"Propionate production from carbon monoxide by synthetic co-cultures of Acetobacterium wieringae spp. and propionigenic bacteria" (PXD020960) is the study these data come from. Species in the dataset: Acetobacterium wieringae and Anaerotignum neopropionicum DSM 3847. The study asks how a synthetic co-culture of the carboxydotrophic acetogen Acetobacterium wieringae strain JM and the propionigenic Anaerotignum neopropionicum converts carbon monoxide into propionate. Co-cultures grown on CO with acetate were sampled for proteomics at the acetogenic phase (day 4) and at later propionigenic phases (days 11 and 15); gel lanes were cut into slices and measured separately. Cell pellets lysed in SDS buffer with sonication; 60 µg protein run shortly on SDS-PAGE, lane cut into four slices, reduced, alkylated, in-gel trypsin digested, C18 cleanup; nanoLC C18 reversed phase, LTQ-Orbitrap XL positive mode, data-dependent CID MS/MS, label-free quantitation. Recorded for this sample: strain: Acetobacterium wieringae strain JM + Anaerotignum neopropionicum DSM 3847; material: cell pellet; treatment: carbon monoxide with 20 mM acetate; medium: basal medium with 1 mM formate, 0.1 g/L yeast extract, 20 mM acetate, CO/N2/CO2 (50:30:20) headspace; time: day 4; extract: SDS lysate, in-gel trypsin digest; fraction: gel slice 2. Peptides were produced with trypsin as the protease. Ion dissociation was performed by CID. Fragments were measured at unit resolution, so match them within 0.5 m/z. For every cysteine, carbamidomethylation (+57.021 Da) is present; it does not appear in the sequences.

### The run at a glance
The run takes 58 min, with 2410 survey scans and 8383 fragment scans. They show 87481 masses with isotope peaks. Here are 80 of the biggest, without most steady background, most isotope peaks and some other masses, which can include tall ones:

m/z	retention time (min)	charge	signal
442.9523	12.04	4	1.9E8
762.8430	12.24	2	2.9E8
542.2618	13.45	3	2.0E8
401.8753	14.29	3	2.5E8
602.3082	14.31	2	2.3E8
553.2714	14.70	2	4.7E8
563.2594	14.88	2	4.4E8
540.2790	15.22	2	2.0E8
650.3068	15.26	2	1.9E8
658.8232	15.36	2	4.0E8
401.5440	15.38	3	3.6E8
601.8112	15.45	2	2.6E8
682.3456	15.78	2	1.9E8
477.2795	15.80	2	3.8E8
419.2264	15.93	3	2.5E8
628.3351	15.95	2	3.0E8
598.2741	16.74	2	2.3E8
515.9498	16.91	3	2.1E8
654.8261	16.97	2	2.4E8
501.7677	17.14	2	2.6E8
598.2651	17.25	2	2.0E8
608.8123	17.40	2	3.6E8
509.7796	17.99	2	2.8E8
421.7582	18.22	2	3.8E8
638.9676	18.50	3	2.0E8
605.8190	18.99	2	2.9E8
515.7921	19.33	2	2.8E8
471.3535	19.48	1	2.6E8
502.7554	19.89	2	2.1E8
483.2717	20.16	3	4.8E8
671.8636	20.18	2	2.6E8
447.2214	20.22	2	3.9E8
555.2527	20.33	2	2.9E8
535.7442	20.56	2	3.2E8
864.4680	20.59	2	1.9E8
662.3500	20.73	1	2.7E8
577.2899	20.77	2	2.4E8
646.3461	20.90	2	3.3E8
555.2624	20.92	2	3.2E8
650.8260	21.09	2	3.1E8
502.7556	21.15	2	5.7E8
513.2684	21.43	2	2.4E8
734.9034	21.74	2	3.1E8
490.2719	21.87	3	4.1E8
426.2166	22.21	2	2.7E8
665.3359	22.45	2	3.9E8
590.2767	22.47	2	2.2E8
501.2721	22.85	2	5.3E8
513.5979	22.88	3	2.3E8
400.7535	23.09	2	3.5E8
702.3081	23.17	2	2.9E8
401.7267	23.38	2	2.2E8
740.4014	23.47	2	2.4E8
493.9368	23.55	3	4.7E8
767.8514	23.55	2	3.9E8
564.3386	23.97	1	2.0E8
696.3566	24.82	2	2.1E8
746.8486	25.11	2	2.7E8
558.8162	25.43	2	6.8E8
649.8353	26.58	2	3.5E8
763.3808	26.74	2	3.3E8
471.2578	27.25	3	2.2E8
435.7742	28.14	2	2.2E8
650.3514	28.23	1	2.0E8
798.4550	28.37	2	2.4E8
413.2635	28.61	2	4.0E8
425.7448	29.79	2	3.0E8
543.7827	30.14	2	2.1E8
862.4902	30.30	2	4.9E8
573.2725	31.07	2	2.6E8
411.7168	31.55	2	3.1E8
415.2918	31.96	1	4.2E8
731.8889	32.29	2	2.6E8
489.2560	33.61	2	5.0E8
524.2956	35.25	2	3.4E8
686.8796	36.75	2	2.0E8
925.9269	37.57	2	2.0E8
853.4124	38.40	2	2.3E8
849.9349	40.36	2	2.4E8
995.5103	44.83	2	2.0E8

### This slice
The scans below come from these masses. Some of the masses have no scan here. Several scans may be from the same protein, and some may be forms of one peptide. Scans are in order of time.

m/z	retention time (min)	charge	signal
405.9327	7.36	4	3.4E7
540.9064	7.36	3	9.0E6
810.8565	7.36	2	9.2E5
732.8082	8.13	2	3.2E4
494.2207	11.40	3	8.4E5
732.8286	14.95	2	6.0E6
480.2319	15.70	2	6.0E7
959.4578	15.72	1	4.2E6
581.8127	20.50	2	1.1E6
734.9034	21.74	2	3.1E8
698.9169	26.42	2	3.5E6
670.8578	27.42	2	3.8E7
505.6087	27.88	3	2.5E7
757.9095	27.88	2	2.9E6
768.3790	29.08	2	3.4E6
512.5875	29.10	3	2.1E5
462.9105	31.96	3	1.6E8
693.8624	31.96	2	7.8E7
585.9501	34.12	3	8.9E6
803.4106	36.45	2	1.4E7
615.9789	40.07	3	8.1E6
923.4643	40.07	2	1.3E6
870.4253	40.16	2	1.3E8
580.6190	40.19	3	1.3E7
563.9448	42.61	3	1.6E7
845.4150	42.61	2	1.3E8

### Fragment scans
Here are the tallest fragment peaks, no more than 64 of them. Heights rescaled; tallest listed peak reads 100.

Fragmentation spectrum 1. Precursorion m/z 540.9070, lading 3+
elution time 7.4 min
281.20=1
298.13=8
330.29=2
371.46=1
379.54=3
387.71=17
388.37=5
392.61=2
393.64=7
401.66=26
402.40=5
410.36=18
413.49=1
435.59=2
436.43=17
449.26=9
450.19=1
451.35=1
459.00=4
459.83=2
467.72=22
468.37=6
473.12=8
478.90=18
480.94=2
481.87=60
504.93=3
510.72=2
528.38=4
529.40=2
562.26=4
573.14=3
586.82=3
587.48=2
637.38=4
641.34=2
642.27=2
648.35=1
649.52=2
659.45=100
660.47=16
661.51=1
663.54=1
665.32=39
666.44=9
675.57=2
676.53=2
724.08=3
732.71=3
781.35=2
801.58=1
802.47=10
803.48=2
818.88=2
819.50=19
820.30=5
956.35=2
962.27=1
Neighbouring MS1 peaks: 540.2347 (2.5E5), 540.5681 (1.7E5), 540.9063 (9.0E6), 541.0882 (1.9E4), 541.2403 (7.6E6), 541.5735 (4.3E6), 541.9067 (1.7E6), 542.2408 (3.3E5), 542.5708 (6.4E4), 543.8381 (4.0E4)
Likeliest peptide: RNPCHHCPIGCGR
Certainty: 99%
From: Aldehyde ferredoxin oxidoreductase family protein (FXB42_01365, A0A5D0WVH4)
Assignments: 330.29: y6++; 410.36: y7++; 449.26: y4; 450.19: y4 13C; 478.90: y8++; 481.87: b7++; 528.38: b4; 562.26: y5; 586.82: b9++; 637.38: a5; 659.45: y6; 660.47: y6 13C; 665.32: b5; 666.44: b5 13C; 802.47: b6; 803.48: b6 13C; 819.50: y7; 820.30: y7 13C

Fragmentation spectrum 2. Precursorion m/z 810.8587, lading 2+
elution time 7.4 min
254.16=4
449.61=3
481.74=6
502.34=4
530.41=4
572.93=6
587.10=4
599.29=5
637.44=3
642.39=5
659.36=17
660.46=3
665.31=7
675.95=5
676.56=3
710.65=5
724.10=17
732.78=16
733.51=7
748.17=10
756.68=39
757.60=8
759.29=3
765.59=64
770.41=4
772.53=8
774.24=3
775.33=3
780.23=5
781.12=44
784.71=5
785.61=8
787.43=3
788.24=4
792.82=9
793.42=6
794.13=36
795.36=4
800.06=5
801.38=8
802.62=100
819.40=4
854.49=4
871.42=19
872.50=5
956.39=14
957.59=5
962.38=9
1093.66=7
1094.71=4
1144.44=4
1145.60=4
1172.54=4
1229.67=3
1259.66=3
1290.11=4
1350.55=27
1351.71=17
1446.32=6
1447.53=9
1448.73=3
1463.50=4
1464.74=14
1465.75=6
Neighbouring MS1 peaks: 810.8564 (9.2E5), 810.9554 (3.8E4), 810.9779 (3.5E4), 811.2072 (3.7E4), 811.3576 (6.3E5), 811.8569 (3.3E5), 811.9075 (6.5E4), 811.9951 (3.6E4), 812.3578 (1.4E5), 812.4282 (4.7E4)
The same neutral mass as scan 1, in a different charge state and at about the same time. Recurring here: scan 1's b5, y6 and y7.
Likeliest peptide: RNPCHHCPIGCGR
Certainty: 99%
From: Aldehyde ferredoxin oxidoreductase family protein (FXB42_01365, A0A5D0WVH4)
Assignments: 254.16: b2-NH3; 637.44: a5; 642.39: y6-NH3; 659.36: y6; 660.46: y6 13C; 665.31: b5; 675.95: y11++; 732.78: y12++; 819.40: y7; 956.39: y8; 962.38: b7; 1172.54: b9; 1229.67: b10; 1350.55: y11; 1351.71: y11 13C; 1447.53: y12-NH3; 1448.73: y12-NH3 13C; 1464.74: y12; 1465.75: y12 13C

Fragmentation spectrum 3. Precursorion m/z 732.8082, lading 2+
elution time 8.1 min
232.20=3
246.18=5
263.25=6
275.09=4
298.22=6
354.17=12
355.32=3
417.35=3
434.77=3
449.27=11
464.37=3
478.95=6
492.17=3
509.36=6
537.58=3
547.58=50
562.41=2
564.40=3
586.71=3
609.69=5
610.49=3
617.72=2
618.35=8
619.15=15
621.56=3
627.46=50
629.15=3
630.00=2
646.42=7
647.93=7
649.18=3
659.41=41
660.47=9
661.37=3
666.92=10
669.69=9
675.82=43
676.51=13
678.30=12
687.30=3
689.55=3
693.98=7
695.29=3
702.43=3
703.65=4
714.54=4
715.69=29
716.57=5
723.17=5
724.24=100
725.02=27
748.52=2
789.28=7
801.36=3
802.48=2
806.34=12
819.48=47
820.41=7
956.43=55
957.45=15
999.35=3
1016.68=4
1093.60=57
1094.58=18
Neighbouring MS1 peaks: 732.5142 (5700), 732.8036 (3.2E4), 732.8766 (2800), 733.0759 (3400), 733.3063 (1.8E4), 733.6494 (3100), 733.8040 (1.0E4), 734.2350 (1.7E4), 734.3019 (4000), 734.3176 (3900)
Compared with scan 1, the neutral mass is about 156.10 Da lighter. The peaks in common include that scan's y4, y5, y6 and y7. Shifted by that mass: scan 1's b5 to 509.36 (b4 here), b6 to 646.42 (b5 here).
Likeliest peptide: NPCHHCPIGCGR
Certainty: 99%
From: Aldehyde ferredoxin oxidoreductase family protein (FXB42_01365, A0A5D0WVH4)
Assignments: 232.20: y2; 354.17: b3-H2O; 449.27: y4; 492.17: b4-NH3; 509.36: b4; 547.58: y9++; 562.41: y5; 618.35: a5; 627.46: y10++; 646.42: b5; 659.41: y6; 660.47: y6 13C; 675.82: y11++; 724.24: precursor-H2O++; 789.28: b6-NH3; 806.34: b6; 819.48: y7; 820.41: y7 13C; 956.43: y8; 957.45: y8 13C; 1093.60: y9; 1094.58: y9 13C

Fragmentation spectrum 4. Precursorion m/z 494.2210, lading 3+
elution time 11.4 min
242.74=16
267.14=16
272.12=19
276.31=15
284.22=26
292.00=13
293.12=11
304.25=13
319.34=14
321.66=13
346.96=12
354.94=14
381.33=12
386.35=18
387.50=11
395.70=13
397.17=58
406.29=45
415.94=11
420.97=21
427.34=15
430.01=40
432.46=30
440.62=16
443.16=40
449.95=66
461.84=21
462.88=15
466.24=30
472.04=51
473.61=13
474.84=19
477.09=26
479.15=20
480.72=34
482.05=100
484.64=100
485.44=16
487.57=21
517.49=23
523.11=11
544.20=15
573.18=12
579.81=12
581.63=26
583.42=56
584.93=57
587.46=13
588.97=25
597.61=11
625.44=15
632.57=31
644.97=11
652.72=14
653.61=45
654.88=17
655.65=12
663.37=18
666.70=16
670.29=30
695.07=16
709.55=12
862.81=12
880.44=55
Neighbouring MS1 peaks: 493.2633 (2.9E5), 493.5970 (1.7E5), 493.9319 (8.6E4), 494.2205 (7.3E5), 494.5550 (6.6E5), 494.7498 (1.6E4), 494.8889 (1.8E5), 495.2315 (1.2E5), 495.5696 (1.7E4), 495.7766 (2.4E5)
Likeliest peptide: PDAEAVSGETM(+15.99)TEK
Certainty: 50%
Other contenders: something unlisted (50%)
From: Aldehyde ferredoxin oxidoreductase family protein (FXB42_01365, A0A5D0WVH4), if the peptide is right
Assignments: 276.31: y2; 284.22: b3; 406.29: y7++; 449.95: y8++; 466.24: b5-H2O; 583.42: b6; 625.44: y5; 670.29: b7

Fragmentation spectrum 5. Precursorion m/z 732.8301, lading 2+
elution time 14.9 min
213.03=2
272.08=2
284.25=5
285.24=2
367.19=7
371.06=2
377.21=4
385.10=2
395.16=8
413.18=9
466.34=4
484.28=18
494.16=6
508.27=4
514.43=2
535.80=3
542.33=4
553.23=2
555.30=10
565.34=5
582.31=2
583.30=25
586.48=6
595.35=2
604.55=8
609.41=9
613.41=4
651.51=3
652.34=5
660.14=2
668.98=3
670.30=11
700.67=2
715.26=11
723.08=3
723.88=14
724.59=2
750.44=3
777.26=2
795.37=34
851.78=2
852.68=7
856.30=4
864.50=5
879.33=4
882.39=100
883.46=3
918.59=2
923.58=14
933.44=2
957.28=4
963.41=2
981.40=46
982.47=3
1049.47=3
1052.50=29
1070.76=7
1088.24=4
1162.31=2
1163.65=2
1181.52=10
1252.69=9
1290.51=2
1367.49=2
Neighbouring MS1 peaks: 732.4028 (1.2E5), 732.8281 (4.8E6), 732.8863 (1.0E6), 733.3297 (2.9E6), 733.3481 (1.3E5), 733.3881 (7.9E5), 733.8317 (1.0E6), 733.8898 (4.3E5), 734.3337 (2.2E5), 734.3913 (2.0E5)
Likeliest peptide: PDAEAVSGETMTEK
Certainty: 99%
From: Aldehyde ferredoxin oxidoreductase family protein (FXB42_01365, A0A5D0WVH4)
Assignments: 213.03: b2; 284.25: b3; 377.21: y3; 385.10: a4; 395.16: b4-H2O; 413.18: b4; 466.34: b5-H2O; 484.28: b5; 508.27: y4; 555.30: a6; 565.34: b6-H2O; 583.30: b6; 609.41: y5; 652.34: b7-H2O; 670.30: b7; 723.88: precursor-H2O++; 777.26: y7-H2O; 795.37: y7; 856.30: b9; 864.50: y8-H2O; 882.39: y8; 883.46: y8 13C; 957.28: b10; 963.41: y9-H2O; 981.40: y9; 982.47: y9 13C; 1052.50: y10; 1181.52: y11; 1252.69: y12

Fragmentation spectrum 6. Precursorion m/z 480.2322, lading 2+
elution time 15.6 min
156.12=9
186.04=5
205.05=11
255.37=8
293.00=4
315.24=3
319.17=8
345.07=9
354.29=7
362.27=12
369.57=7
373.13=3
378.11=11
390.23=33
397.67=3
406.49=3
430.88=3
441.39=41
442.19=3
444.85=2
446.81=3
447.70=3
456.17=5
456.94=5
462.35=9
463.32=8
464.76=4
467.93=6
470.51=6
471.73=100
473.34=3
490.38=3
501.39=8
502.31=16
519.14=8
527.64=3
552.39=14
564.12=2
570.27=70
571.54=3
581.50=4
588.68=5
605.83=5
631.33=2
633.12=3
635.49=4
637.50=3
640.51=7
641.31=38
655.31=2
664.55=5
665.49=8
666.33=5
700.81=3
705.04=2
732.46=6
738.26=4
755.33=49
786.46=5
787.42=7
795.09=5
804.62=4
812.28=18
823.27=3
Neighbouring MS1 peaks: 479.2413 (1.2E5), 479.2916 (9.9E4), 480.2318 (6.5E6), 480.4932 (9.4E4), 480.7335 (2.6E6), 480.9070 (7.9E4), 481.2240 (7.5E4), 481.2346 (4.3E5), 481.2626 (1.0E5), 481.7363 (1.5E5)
Likeliest peptide: FGNAESVVH
Certainty: 99%
From: Aldehyde ferredoxin oxidoreductase family protein (FXB42_01365, A0A5D0WVH4)
Assignments: 156.12: y1; 205.05: b2; 319.17: b3; 354.29: y3; 362.27: a4; 373.13: b4-NH3; 378.11: y7++; 390.23: b4; 441.39: y4; 442.19: y4 13C; 502.31: b5-NH3; 519.14: b5; 552.39: y5-H2O; 570.27: y5; 641.31: y6; 755.33: y7; 786.46: b8-H2O; 787.42: b8-NH3; 812.28: y8

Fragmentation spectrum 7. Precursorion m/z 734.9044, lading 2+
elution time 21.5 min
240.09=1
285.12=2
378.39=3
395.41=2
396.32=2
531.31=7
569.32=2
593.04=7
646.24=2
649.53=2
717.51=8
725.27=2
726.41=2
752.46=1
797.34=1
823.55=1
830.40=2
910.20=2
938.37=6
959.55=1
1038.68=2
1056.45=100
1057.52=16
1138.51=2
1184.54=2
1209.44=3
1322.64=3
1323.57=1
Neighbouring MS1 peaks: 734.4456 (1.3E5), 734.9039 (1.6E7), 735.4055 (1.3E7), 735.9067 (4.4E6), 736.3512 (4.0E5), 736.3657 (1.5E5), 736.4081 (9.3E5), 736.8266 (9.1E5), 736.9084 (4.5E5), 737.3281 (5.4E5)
Likeliest peptide: GNLKPEIADAEALK
Certainty: 99%
From: Aldehyde ferredoxin oxidoreductase family protein (FXB42_01365, A0A5D0WVH4)
Assignments: 285.12: b3; 531.31: y5; 593.04: y11++; 646.24: y6; 717.51: y7; 752.46: b7; 830.40: y8; 938.37: b9; 1056.45: y10; 1057.52: y10 13C; 1138.51: b11; 1209.44: b12; 1322.64: b13; 1323.57: b13 13C

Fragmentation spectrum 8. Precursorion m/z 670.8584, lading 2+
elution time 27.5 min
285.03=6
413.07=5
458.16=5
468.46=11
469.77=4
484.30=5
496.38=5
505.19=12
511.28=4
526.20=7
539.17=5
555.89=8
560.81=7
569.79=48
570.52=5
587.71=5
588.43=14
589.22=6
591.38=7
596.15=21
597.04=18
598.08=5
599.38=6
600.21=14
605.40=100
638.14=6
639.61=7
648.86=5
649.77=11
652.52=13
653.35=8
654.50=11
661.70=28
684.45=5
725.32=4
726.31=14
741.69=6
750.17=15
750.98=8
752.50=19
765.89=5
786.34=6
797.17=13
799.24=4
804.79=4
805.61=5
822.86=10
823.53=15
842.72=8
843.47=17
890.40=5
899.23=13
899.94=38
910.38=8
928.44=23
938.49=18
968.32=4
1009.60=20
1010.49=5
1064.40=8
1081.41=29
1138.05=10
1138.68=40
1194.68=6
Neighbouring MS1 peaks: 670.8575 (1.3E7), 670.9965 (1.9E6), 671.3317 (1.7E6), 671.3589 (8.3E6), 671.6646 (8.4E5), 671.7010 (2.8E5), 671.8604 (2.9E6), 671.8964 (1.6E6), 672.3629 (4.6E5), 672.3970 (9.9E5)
Compared with scan 7, this peptide measures about 128.09 Da lighter. Recurring here: scan 7's b7, b9 and b11. Shifted by that mass: that scan's y10 to 928.44 (y9 here).
Likeliest peptide: GNLKPEIADAEAL
Certainty: 99%
From: Aldehyde ferredoxin oxidoreductase family protein (FXB42_01365, A0A5D0WVH4)
Assignments: 569.79: b11++; 605.40: b12++; 684.45: y7-H2O; 752.50: b7; 805.61: b8-H2O; 823.53: b8; 928.44: y9; 938.49: b9; 1009.60: b10; 1010.49: b10 13C; 1138.68: b11

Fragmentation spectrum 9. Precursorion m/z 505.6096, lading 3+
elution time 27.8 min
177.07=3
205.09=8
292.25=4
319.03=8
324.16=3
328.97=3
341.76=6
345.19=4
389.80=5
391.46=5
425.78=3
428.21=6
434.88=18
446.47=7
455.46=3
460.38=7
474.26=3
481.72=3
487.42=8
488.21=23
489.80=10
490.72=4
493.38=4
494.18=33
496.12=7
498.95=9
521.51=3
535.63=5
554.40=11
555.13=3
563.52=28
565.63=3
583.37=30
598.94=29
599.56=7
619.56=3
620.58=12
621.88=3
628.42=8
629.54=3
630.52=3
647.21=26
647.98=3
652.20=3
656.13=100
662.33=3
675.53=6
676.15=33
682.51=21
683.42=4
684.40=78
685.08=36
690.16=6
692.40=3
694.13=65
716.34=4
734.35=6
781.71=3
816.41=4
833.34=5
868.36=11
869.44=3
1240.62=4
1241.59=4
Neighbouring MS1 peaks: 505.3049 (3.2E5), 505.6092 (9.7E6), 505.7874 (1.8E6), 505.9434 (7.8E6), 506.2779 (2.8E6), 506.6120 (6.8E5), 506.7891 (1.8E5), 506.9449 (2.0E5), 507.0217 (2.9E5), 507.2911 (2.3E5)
Relative to scan 6, the neutral mass is about 555.36 Da heavier. Shared peaks include that scan's b2 and b3. Moved by the same mass, divided by the ion's charge: that scan's y7++ to 656.13 (y11++ here).
Likeliest peptide: FGNAESVVHWLKK
Certainty: 99%
From: Aldehyde ferredoxin oxidoreductase family protein (FXB42_01365, A0A5D0WVH4)
Assignments: 177.07: a2; 205.09: b2; 319.03: b3; 455.46: y7++; 489.80: y8-H2O++; 498.95: y8++; 554.40: y9-H2O++; 563.52: y9++; 598.94: y10++; 620.58: b11++; 647.21: y11-H2O++ or y11-NH3++; 656.13: y11++; 684.40: y12++; 685.08: b12++; 1240.62: b11; 1241.59: b11 13C

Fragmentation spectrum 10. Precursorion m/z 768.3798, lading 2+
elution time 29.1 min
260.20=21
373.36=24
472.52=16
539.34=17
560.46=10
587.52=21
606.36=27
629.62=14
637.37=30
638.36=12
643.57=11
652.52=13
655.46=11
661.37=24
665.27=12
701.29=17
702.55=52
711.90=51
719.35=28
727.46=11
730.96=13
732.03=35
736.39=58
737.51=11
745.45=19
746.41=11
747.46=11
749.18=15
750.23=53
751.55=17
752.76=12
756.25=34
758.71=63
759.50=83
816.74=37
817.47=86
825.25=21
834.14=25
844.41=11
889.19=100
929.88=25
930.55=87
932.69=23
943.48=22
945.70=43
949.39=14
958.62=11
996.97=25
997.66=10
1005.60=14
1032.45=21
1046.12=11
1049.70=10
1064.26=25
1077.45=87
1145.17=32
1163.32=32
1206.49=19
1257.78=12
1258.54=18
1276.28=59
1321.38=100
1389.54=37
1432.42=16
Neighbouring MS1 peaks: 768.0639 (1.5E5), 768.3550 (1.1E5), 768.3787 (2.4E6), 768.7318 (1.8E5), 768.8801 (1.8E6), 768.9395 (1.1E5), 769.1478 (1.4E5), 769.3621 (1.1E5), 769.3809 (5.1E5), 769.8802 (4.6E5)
Likeliest peptide: ITDEM(+15.99)LDDDVILK
Certainty: 99%
From: Aldehyde ferredoxin oxidoreductase family protein (FXB42_01365, A0A5D0WVH4)
Assignments: 260.20: y2; 373.36: y3; 539.34: y9++; 587.52: y5; 606.36: b5; 661.37: y11++; 701.29: b6-H2O; 702.55: y6; 711.90: y12++; 719.35: b6; 759.50: precursor-H2O++; 817.47: y7; 834.14: b7; 930.55: y8; 949.39: b8; 1064.26: b9; 1077.45: y9; 1163.32: b10; 1206.49: y10; 1258.54: b11-H2O; 1276.28: b11; 1321.38: y11; 1389.54: b12

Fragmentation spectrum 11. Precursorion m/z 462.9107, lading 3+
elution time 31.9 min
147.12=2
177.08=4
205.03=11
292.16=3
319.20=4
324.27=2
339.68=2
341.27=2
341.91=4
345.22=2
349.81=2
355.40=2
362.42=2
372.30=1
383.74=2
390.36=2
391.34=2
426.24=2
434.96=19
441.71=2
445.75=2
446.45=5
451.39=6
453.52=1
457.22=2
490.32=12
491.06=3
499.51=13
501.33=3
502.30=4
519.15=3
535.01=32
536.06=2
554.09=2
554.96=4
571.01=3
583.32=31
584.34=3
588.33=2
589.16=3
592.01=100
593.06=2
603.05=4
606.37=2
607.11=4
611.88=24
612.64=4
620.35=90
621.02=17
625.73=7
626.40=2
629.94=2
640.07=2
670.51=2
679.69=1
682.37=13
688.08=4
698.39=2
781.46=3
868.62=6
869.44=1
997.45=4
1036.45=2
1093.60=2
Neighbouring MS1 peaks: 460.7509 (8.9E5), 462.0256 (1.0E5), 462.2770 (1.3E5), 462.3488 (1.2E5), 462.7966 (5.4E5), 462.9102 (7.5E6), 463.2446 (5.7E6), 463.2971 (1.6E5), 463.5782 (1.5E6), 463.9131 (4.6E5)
Relative to scan 9, the neutral mass is about 128.10 Da lighter. The peaks in common include that scan's b2, b3 and b11++. Moved by the same mass, divided by the ion's charge: scan 9's y8++ to 434.96 (y7++ here), y9++ to 499.51 (y8++ here), y10++ to 535.01 (y9++ here), y11++ to 592.01 (y10++ here), y12++ to 620.35 (y11++ here).
Likeliest peptide: FGNAESVVHWLK
Certainty: 99%
From: Aldehyde ferredoxin oxidoreductase family protein (FXB42_01365, A0A5D0WVH4)
Assignments: 147.12: y1; 177.08: a2; 205.03: b2; 292.16: y4++; 319.20: b3; 341.91: y5++; 390.36: b4; 434.96: y7++; 446.45: y3; 490.32: y8-H2O++; 499.51: y8++; 519.15: b5; 535.01: y9++; 583.32: y4; 584.34: y4 13C; 592.01: y10++; 606.37: b6; 620.35: y11++; 621.02: b11++; 682.37: y5; 781.46: y6; 868.62: y7; 869.44: y7 13C; 997.45: y8

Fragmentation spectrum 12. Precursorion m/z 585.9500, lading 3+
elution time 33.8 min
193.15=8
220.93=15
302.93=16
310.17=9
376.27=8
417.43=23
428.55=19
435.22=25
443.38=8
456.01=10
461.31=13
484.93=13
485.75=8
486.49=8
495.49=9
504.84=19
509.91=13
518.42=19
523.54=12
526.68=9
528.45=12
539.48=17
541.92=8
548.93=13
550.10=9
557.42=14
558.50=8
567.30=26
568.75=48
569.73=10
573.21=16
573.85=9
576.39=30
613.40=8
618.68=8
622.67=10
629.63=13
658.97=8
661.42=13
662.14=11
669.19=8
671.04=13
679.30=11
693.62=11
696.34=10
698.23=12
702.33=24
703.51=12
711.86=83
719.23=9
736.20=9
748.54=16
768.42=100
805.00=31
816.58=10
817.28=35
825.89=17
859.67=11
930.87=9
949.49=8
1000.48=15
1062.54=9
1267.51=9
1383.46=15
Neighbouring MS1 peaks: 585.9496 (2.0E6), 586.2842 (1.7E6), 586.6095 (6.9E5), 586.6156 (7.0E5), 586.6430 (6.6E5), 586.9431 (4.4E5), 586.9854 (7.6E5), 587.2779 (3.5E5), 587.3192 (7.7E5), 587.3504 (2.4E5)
Relative to scan 10, the neutral mass is about 220.08 Da heavier. The peaks in common include that scan's y6, y7, y9++, y11++ and y12++. Moved by the same mass: that scan's b10 to 1383.46 (b12 here).
Likeliest peptide: GYITDEM(+15.99)LDDDVILK
Certainty: 99%
From: Aldehyde ferredoxin oxidoreductase family protein (FXB42_01365, A0A5D0WVH4)
Assignments: 193.15: a2; 220.93: b2; 435.22: b4; 461.31: b8-H2O++; 539.48: y9++; 576.39: b10-H2O++; 661.42: y11++; 679.30: b6; 702.33: y6; 703.51: y6 13C; 711.86: y12++; 768.42: y13++; 805.00: b14++; 817.28: y7; 1383.46: b12

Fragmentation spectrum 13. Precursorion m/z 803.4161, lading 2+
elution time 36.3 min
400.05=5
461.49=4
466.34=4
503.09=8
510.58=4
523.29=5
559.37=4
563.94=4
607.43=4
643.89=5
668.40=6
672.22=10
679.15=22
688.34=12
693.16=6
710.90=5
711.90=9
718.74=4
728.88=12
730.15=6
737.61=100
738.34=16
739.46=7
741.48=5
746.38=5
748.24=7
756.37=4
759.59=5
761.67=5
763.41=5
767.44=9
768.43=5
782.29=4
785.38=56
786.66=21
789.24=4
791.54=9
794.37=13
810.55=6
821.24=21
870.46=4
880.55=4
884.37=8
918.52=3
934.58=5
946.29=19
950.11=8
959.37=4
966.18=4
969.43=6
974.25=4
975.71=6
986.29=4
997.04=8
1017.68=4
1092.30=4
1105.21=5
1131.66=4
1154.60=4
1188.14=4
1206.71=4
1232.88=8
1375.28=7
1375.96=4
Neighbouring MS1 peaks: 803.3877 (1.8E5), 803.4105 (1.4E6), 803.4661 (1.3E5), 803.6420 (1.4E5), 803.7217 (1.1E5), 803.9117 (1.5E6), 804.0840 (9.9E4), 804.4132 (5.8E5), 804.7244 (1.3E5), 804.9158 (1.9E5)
Likeliest peptide: ENGVTGGGLPTYGTAVL
Certainty: 55%
Other contenders: something unlisted (45%)
From: Aldehyde ferredoxin oxidoreductase family protein (FXB42_01365, A0A5D0WVH4), if the peptide is right
Assignments: 400.05: b4; 672.22: b8; 767.44: b9-H2O; 768.43: b9-H2O 13C; 785.38: b9; 794.37: precursor-H2O++; 821.24: y8

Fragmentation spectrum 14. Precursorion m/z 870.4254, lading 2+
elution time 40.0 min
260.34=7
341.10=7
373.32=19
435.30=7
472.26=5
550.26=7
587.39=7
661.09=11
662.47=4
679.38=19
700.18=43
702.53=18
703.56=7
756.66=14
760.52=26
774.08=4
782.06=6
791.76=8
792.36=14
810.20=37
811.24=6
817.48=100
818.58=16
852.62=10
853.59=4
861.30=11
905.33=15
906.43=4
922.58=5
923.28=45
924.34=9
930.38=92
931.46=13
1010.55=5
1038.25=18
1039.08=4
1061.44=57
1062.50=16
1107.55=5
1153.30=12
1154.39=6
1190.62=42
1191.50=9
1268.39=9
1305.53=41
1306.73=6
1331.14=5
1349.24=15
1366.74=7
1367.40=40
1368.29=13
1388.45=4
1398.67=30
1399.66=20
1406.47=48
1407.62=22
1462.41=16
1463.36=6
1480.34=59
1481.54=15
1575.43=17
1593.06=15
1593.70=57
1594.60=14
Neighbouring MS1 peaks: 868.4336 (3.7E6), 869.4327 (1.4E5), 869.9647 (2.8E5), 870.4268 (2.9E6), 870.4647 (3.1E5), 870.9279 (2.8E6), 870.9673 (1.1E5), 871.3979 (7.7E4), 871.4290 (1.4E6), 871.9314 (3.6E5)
Compared with scan 12, the neutral mass is about 15.99 Da lighter. Recurring here: scan 12's b4, b6, y6 and y7. Shifted by that mass, divided by the ion's charge: that scan's b12 to 1367.40, y13++ to 760.52.
Likeliest peptide: GYITDEMLDDDVILK
Certainty: 99%
From: Aldehyde ferredoxin oxidoreductase family protein (FXB42_01365, A0A5D0WVH4)
Assignments: 260.34: y2; 373.32: y3; 435.30: b4; 472.26: y4; 550.26: b5; 587.39: y5; 661.09: b6-H2O; 679.38: b6; 702.53: y6; 703.56: y6 13C; 760.52: y13++; 792.36: b7-H2O; 810.20: b7; 811.24: b7 13C; 817.48: y7; 818.58: y7 13C; 861.30: precursor-H2O++; 905.33: b8-H2O; 906.43: b8-H2O 13C; 923.28: b8; 924.34: b8 13C; 930.38: y8; 931.46: y8 13C; 1038.25: b9; 1039.08: b9 13C; 1061.44: y9; 1062.50: y9 13C; 1153.30: b10; 1154.39: b10 13C; 1190.62: y10; 1191.50: y10 13C; 1268.39: b11; 1305.53: y11; 1306.73: y11 13C; 1367.40: b12; 1368.29: b12 13C; 1388.45: y12-H2O; 1406.47: y12; 1407.62: y12 13C; 1462.41: b13-H2O; 1463.36: b13-H2O 13C; 1480.34: b13; 1575.43: b14-H2O; 1593.70: b14; 1594.60: b14 13C

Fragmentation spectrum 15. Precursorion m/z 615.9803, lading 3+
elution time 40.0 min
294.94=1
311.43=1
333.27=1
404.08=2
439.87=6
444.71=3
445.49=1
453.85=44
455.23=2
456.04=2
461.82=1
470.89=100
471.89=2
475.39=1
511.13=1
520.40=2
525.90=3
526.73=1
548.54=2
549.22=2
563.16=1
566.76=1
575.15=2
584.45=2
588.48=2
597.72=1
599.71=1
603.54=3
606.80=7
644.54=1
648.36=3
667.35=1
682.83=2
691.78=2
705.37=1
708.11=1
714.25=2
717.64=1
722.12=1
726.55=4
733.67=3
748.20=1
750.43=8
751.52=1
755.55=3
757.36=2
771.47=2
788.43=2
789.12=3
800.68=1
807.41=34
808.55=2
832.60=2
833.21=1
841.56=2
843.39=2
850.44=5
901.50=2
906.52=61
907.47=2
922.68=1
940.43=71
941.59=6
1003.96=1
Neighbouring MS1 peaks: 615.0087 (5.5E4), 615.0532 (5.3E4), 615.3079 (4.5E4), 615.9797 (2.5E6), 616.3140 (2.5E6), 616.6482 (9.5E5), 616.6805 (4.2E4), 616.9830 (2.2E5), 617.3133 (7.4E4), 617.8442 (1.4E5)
Likeliest peptide: RLADFFGVPEYSMSVK
Certainty: 99%
From: Aldehyde ferredoxin oxidoreductase family protein (FXB42_01365, A0A5D0WVH4)
Assignments: 444.71: b8-H2O++; 453.85: b8++; 470.89: y8++; 549.22: y10++; 648.36: b11++; 750.43: b6; 751.52: b6 13C; 789.12: y14++; 807.41: b7; 808.55: b7 13C; 841.56: b15-H2O++; 850.44: b15++; 906.52: b8; 907.47: b8 13C; 940.43: y8; 941.59: y8 13C

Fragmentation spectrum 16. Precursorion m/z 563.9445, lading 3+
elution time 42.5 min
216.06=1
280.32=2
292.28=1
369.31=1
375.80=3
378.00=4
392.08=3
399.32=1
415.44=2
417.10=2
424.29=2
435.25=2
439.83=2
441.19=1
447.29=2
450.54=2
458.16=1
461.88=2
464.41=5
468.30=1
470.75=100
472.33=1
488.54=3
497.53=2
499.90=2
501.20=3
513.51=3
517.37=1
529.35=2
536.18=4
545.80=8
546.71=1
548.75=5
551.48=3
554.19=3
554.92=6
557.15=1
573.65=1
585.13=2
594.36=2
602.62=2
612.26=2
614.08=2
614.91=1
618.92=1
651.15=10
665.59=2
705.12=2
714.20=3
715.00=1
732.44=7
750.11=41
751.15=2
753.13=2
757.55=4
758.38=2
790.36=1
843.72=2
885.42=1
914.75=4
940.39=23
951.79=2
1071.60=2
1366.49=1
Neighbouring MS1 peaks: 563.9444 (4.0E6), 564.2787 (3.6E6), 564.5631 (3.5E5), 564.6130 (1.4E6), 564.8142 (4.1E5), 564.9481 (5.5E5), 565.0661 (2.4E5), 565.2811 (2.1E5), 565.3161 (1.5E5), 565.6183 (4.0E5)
Relative to scan 15, the neutral mass is about 156.11 Da lighter. The peaks in common include scan 15's y8, y8++ and y10++. Moved by the same mass, divided by the ion's charge: scan 15's b7 to 651.15 (b6 here), b8 to 750.11 (b7 here), b8++ to 375.80 (b7++ here).
Likeliest peptide: LADFFGVPEYSMSVK
Certainty: 99%
From: Aldehyde ferredoxin oxidoreductase family protein (FXB42_01365, A0A5D0WVH4)
Assignments: 375.80: b7++; 470.75: y8++; 548.75: y10++; 651.15: b6; 714.20: y6; 732.44: b7-H2O; 750.11: b7; 751.15: b7 13C; 940.39: y8

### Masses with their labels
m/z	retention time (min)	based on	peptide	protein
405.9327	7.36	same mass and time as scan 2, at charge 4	RNPCHHCPIGCGR	Aldehyde ferredoxin oxidoreductase family protein (A0A5D0WVH4)
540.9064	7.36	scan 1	RNPCHHCPIGCGR	Aldehyde ferredoxin oxidoreductase family protein (A0A5D0WVH4)
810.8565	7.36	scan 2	RNPCHHCPIGCGR	Aldehyde ferredoxin oxidoreductase family protein (A0A5D0WVH4)
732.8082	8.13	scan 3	NPCHHCPIGCGR	Aldehyde ferredoxin oxidoreductase family protein (A0A5D0WVH4)
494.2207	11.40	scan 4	PDAEAVSGETM(+15.99)TEK (uncertain)	Aldehyde ferredoxin oxidoreductase family protein (A0A5D0WVH4), if the peptide is right
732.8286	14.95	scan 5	PDAEAVSGETMTEK	Aldehyde ferredoxin oxidoreductase family protein (A0A5D0WVH4)
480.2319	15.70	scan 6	FGNAESVVH	Aldehyde ferredoxin oxidoreductase family protein (A0A5D0WVH4)
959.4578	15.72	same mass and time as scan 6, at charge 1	FGNAESVVH	Aldehyde ferredoxin oxidoreductase family protein (A0A5D0WVH4)
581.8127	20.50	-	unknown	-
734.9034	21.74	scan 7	GNLKPEIADAEALK	Aldehyde ferredoxin oxidoreductase family protein (A0A5D0WVH4)
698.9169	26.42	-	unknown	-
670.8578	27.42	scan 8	GNLKPEIADAEAL	Aldehyde ferredoxin oxidoreductase family protein (A0A5D0WVH4)
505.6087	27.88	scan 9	FGNAESVVHWLKK	Aldehyde ferredoxin oxidoreductase family protein (A0A5D0WVH4)
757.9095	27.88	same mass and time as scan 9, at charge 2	FGNAESVVHWLKK	Aldehyde ferredoxin oxidoreductase family protein (A0A5D0WVH4)
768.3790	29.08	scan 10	ITDEM(+15.99)LDDDVILK	Aldehyde ferredoxin oxidoreductase family protein (A0A5D0WVH4)
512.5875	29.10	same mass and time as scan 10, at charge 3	ITDEM(+15.99)LDDDVILK	Aldehyde ferredoxin oxidoreductase family protein (A0A5D0WVH4)
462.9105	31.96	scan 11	FGNAESVVHWLK	Aldehyde ferredoxin oxidoreductase family protein (A0A5D0WVH4)
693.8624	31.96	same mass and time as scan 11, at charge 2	FGNAESVVHWLK	Aldehyde ferredoxin oxidoreductase family protein (A0A5D0WVH4)
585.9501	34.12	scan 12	GYITDEM(+15.99)LDDDVILK	Aldehyde ferredoxin oxidoreductase family protein (A0A5D0WVH4)
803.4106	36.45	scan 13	ENGVTGGGLPTYGTAVL (uncertain)	Aldehyde ferredoxin oxidoreductase family protein (A0A5D0WVH4), if the peptide is right
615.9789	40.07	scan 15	RLADFFGVPEYSMSVK	Aldehyde ferredoxin oxidoreductase family protein (A0A5D0WVH4)
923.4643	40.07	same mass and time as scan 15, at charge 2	RLADFFGVPEYSMSVK	Aldehyde ferredoxin oxidoreductase family protein (A0A5D0WVH4)
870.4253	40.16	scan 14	GYITDEMLDDDVILK	Aldehyde ferredoxin oxidoreductase family protein (A0A5D0WVH4)
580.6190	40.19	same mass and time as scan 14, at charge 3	GYITDEMLDDDVILK	Aldehyde ferredoxin oxidoreductase family protein (A0A5D0WVH4)
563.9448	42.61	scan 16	LADFFGVPEYSMSVK	Aldehyde ferredoxin oxidoreductase family protein (A0A5D0WVH4)
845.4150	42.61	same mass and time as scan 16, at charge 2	LADFFGVPEYSMSVK	Aldehyde ferredoxin oxidoreductase family protein (A0A5D0WVH4)

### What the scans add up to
- Scans 1, 2, 3, 5, 6, 7, 8, 9, 10, 11, 12, 14, 15 and 16: 12 peptides of Aldehyde ferredoxin oxidoreductase family protein (FXB42_01365, A0A5D0WVH4). These scans cover residues 203-216, 265-278, 283-295, 360-387 and 404-419 of its 599 residues. Scans 4 and 13 may belong here too.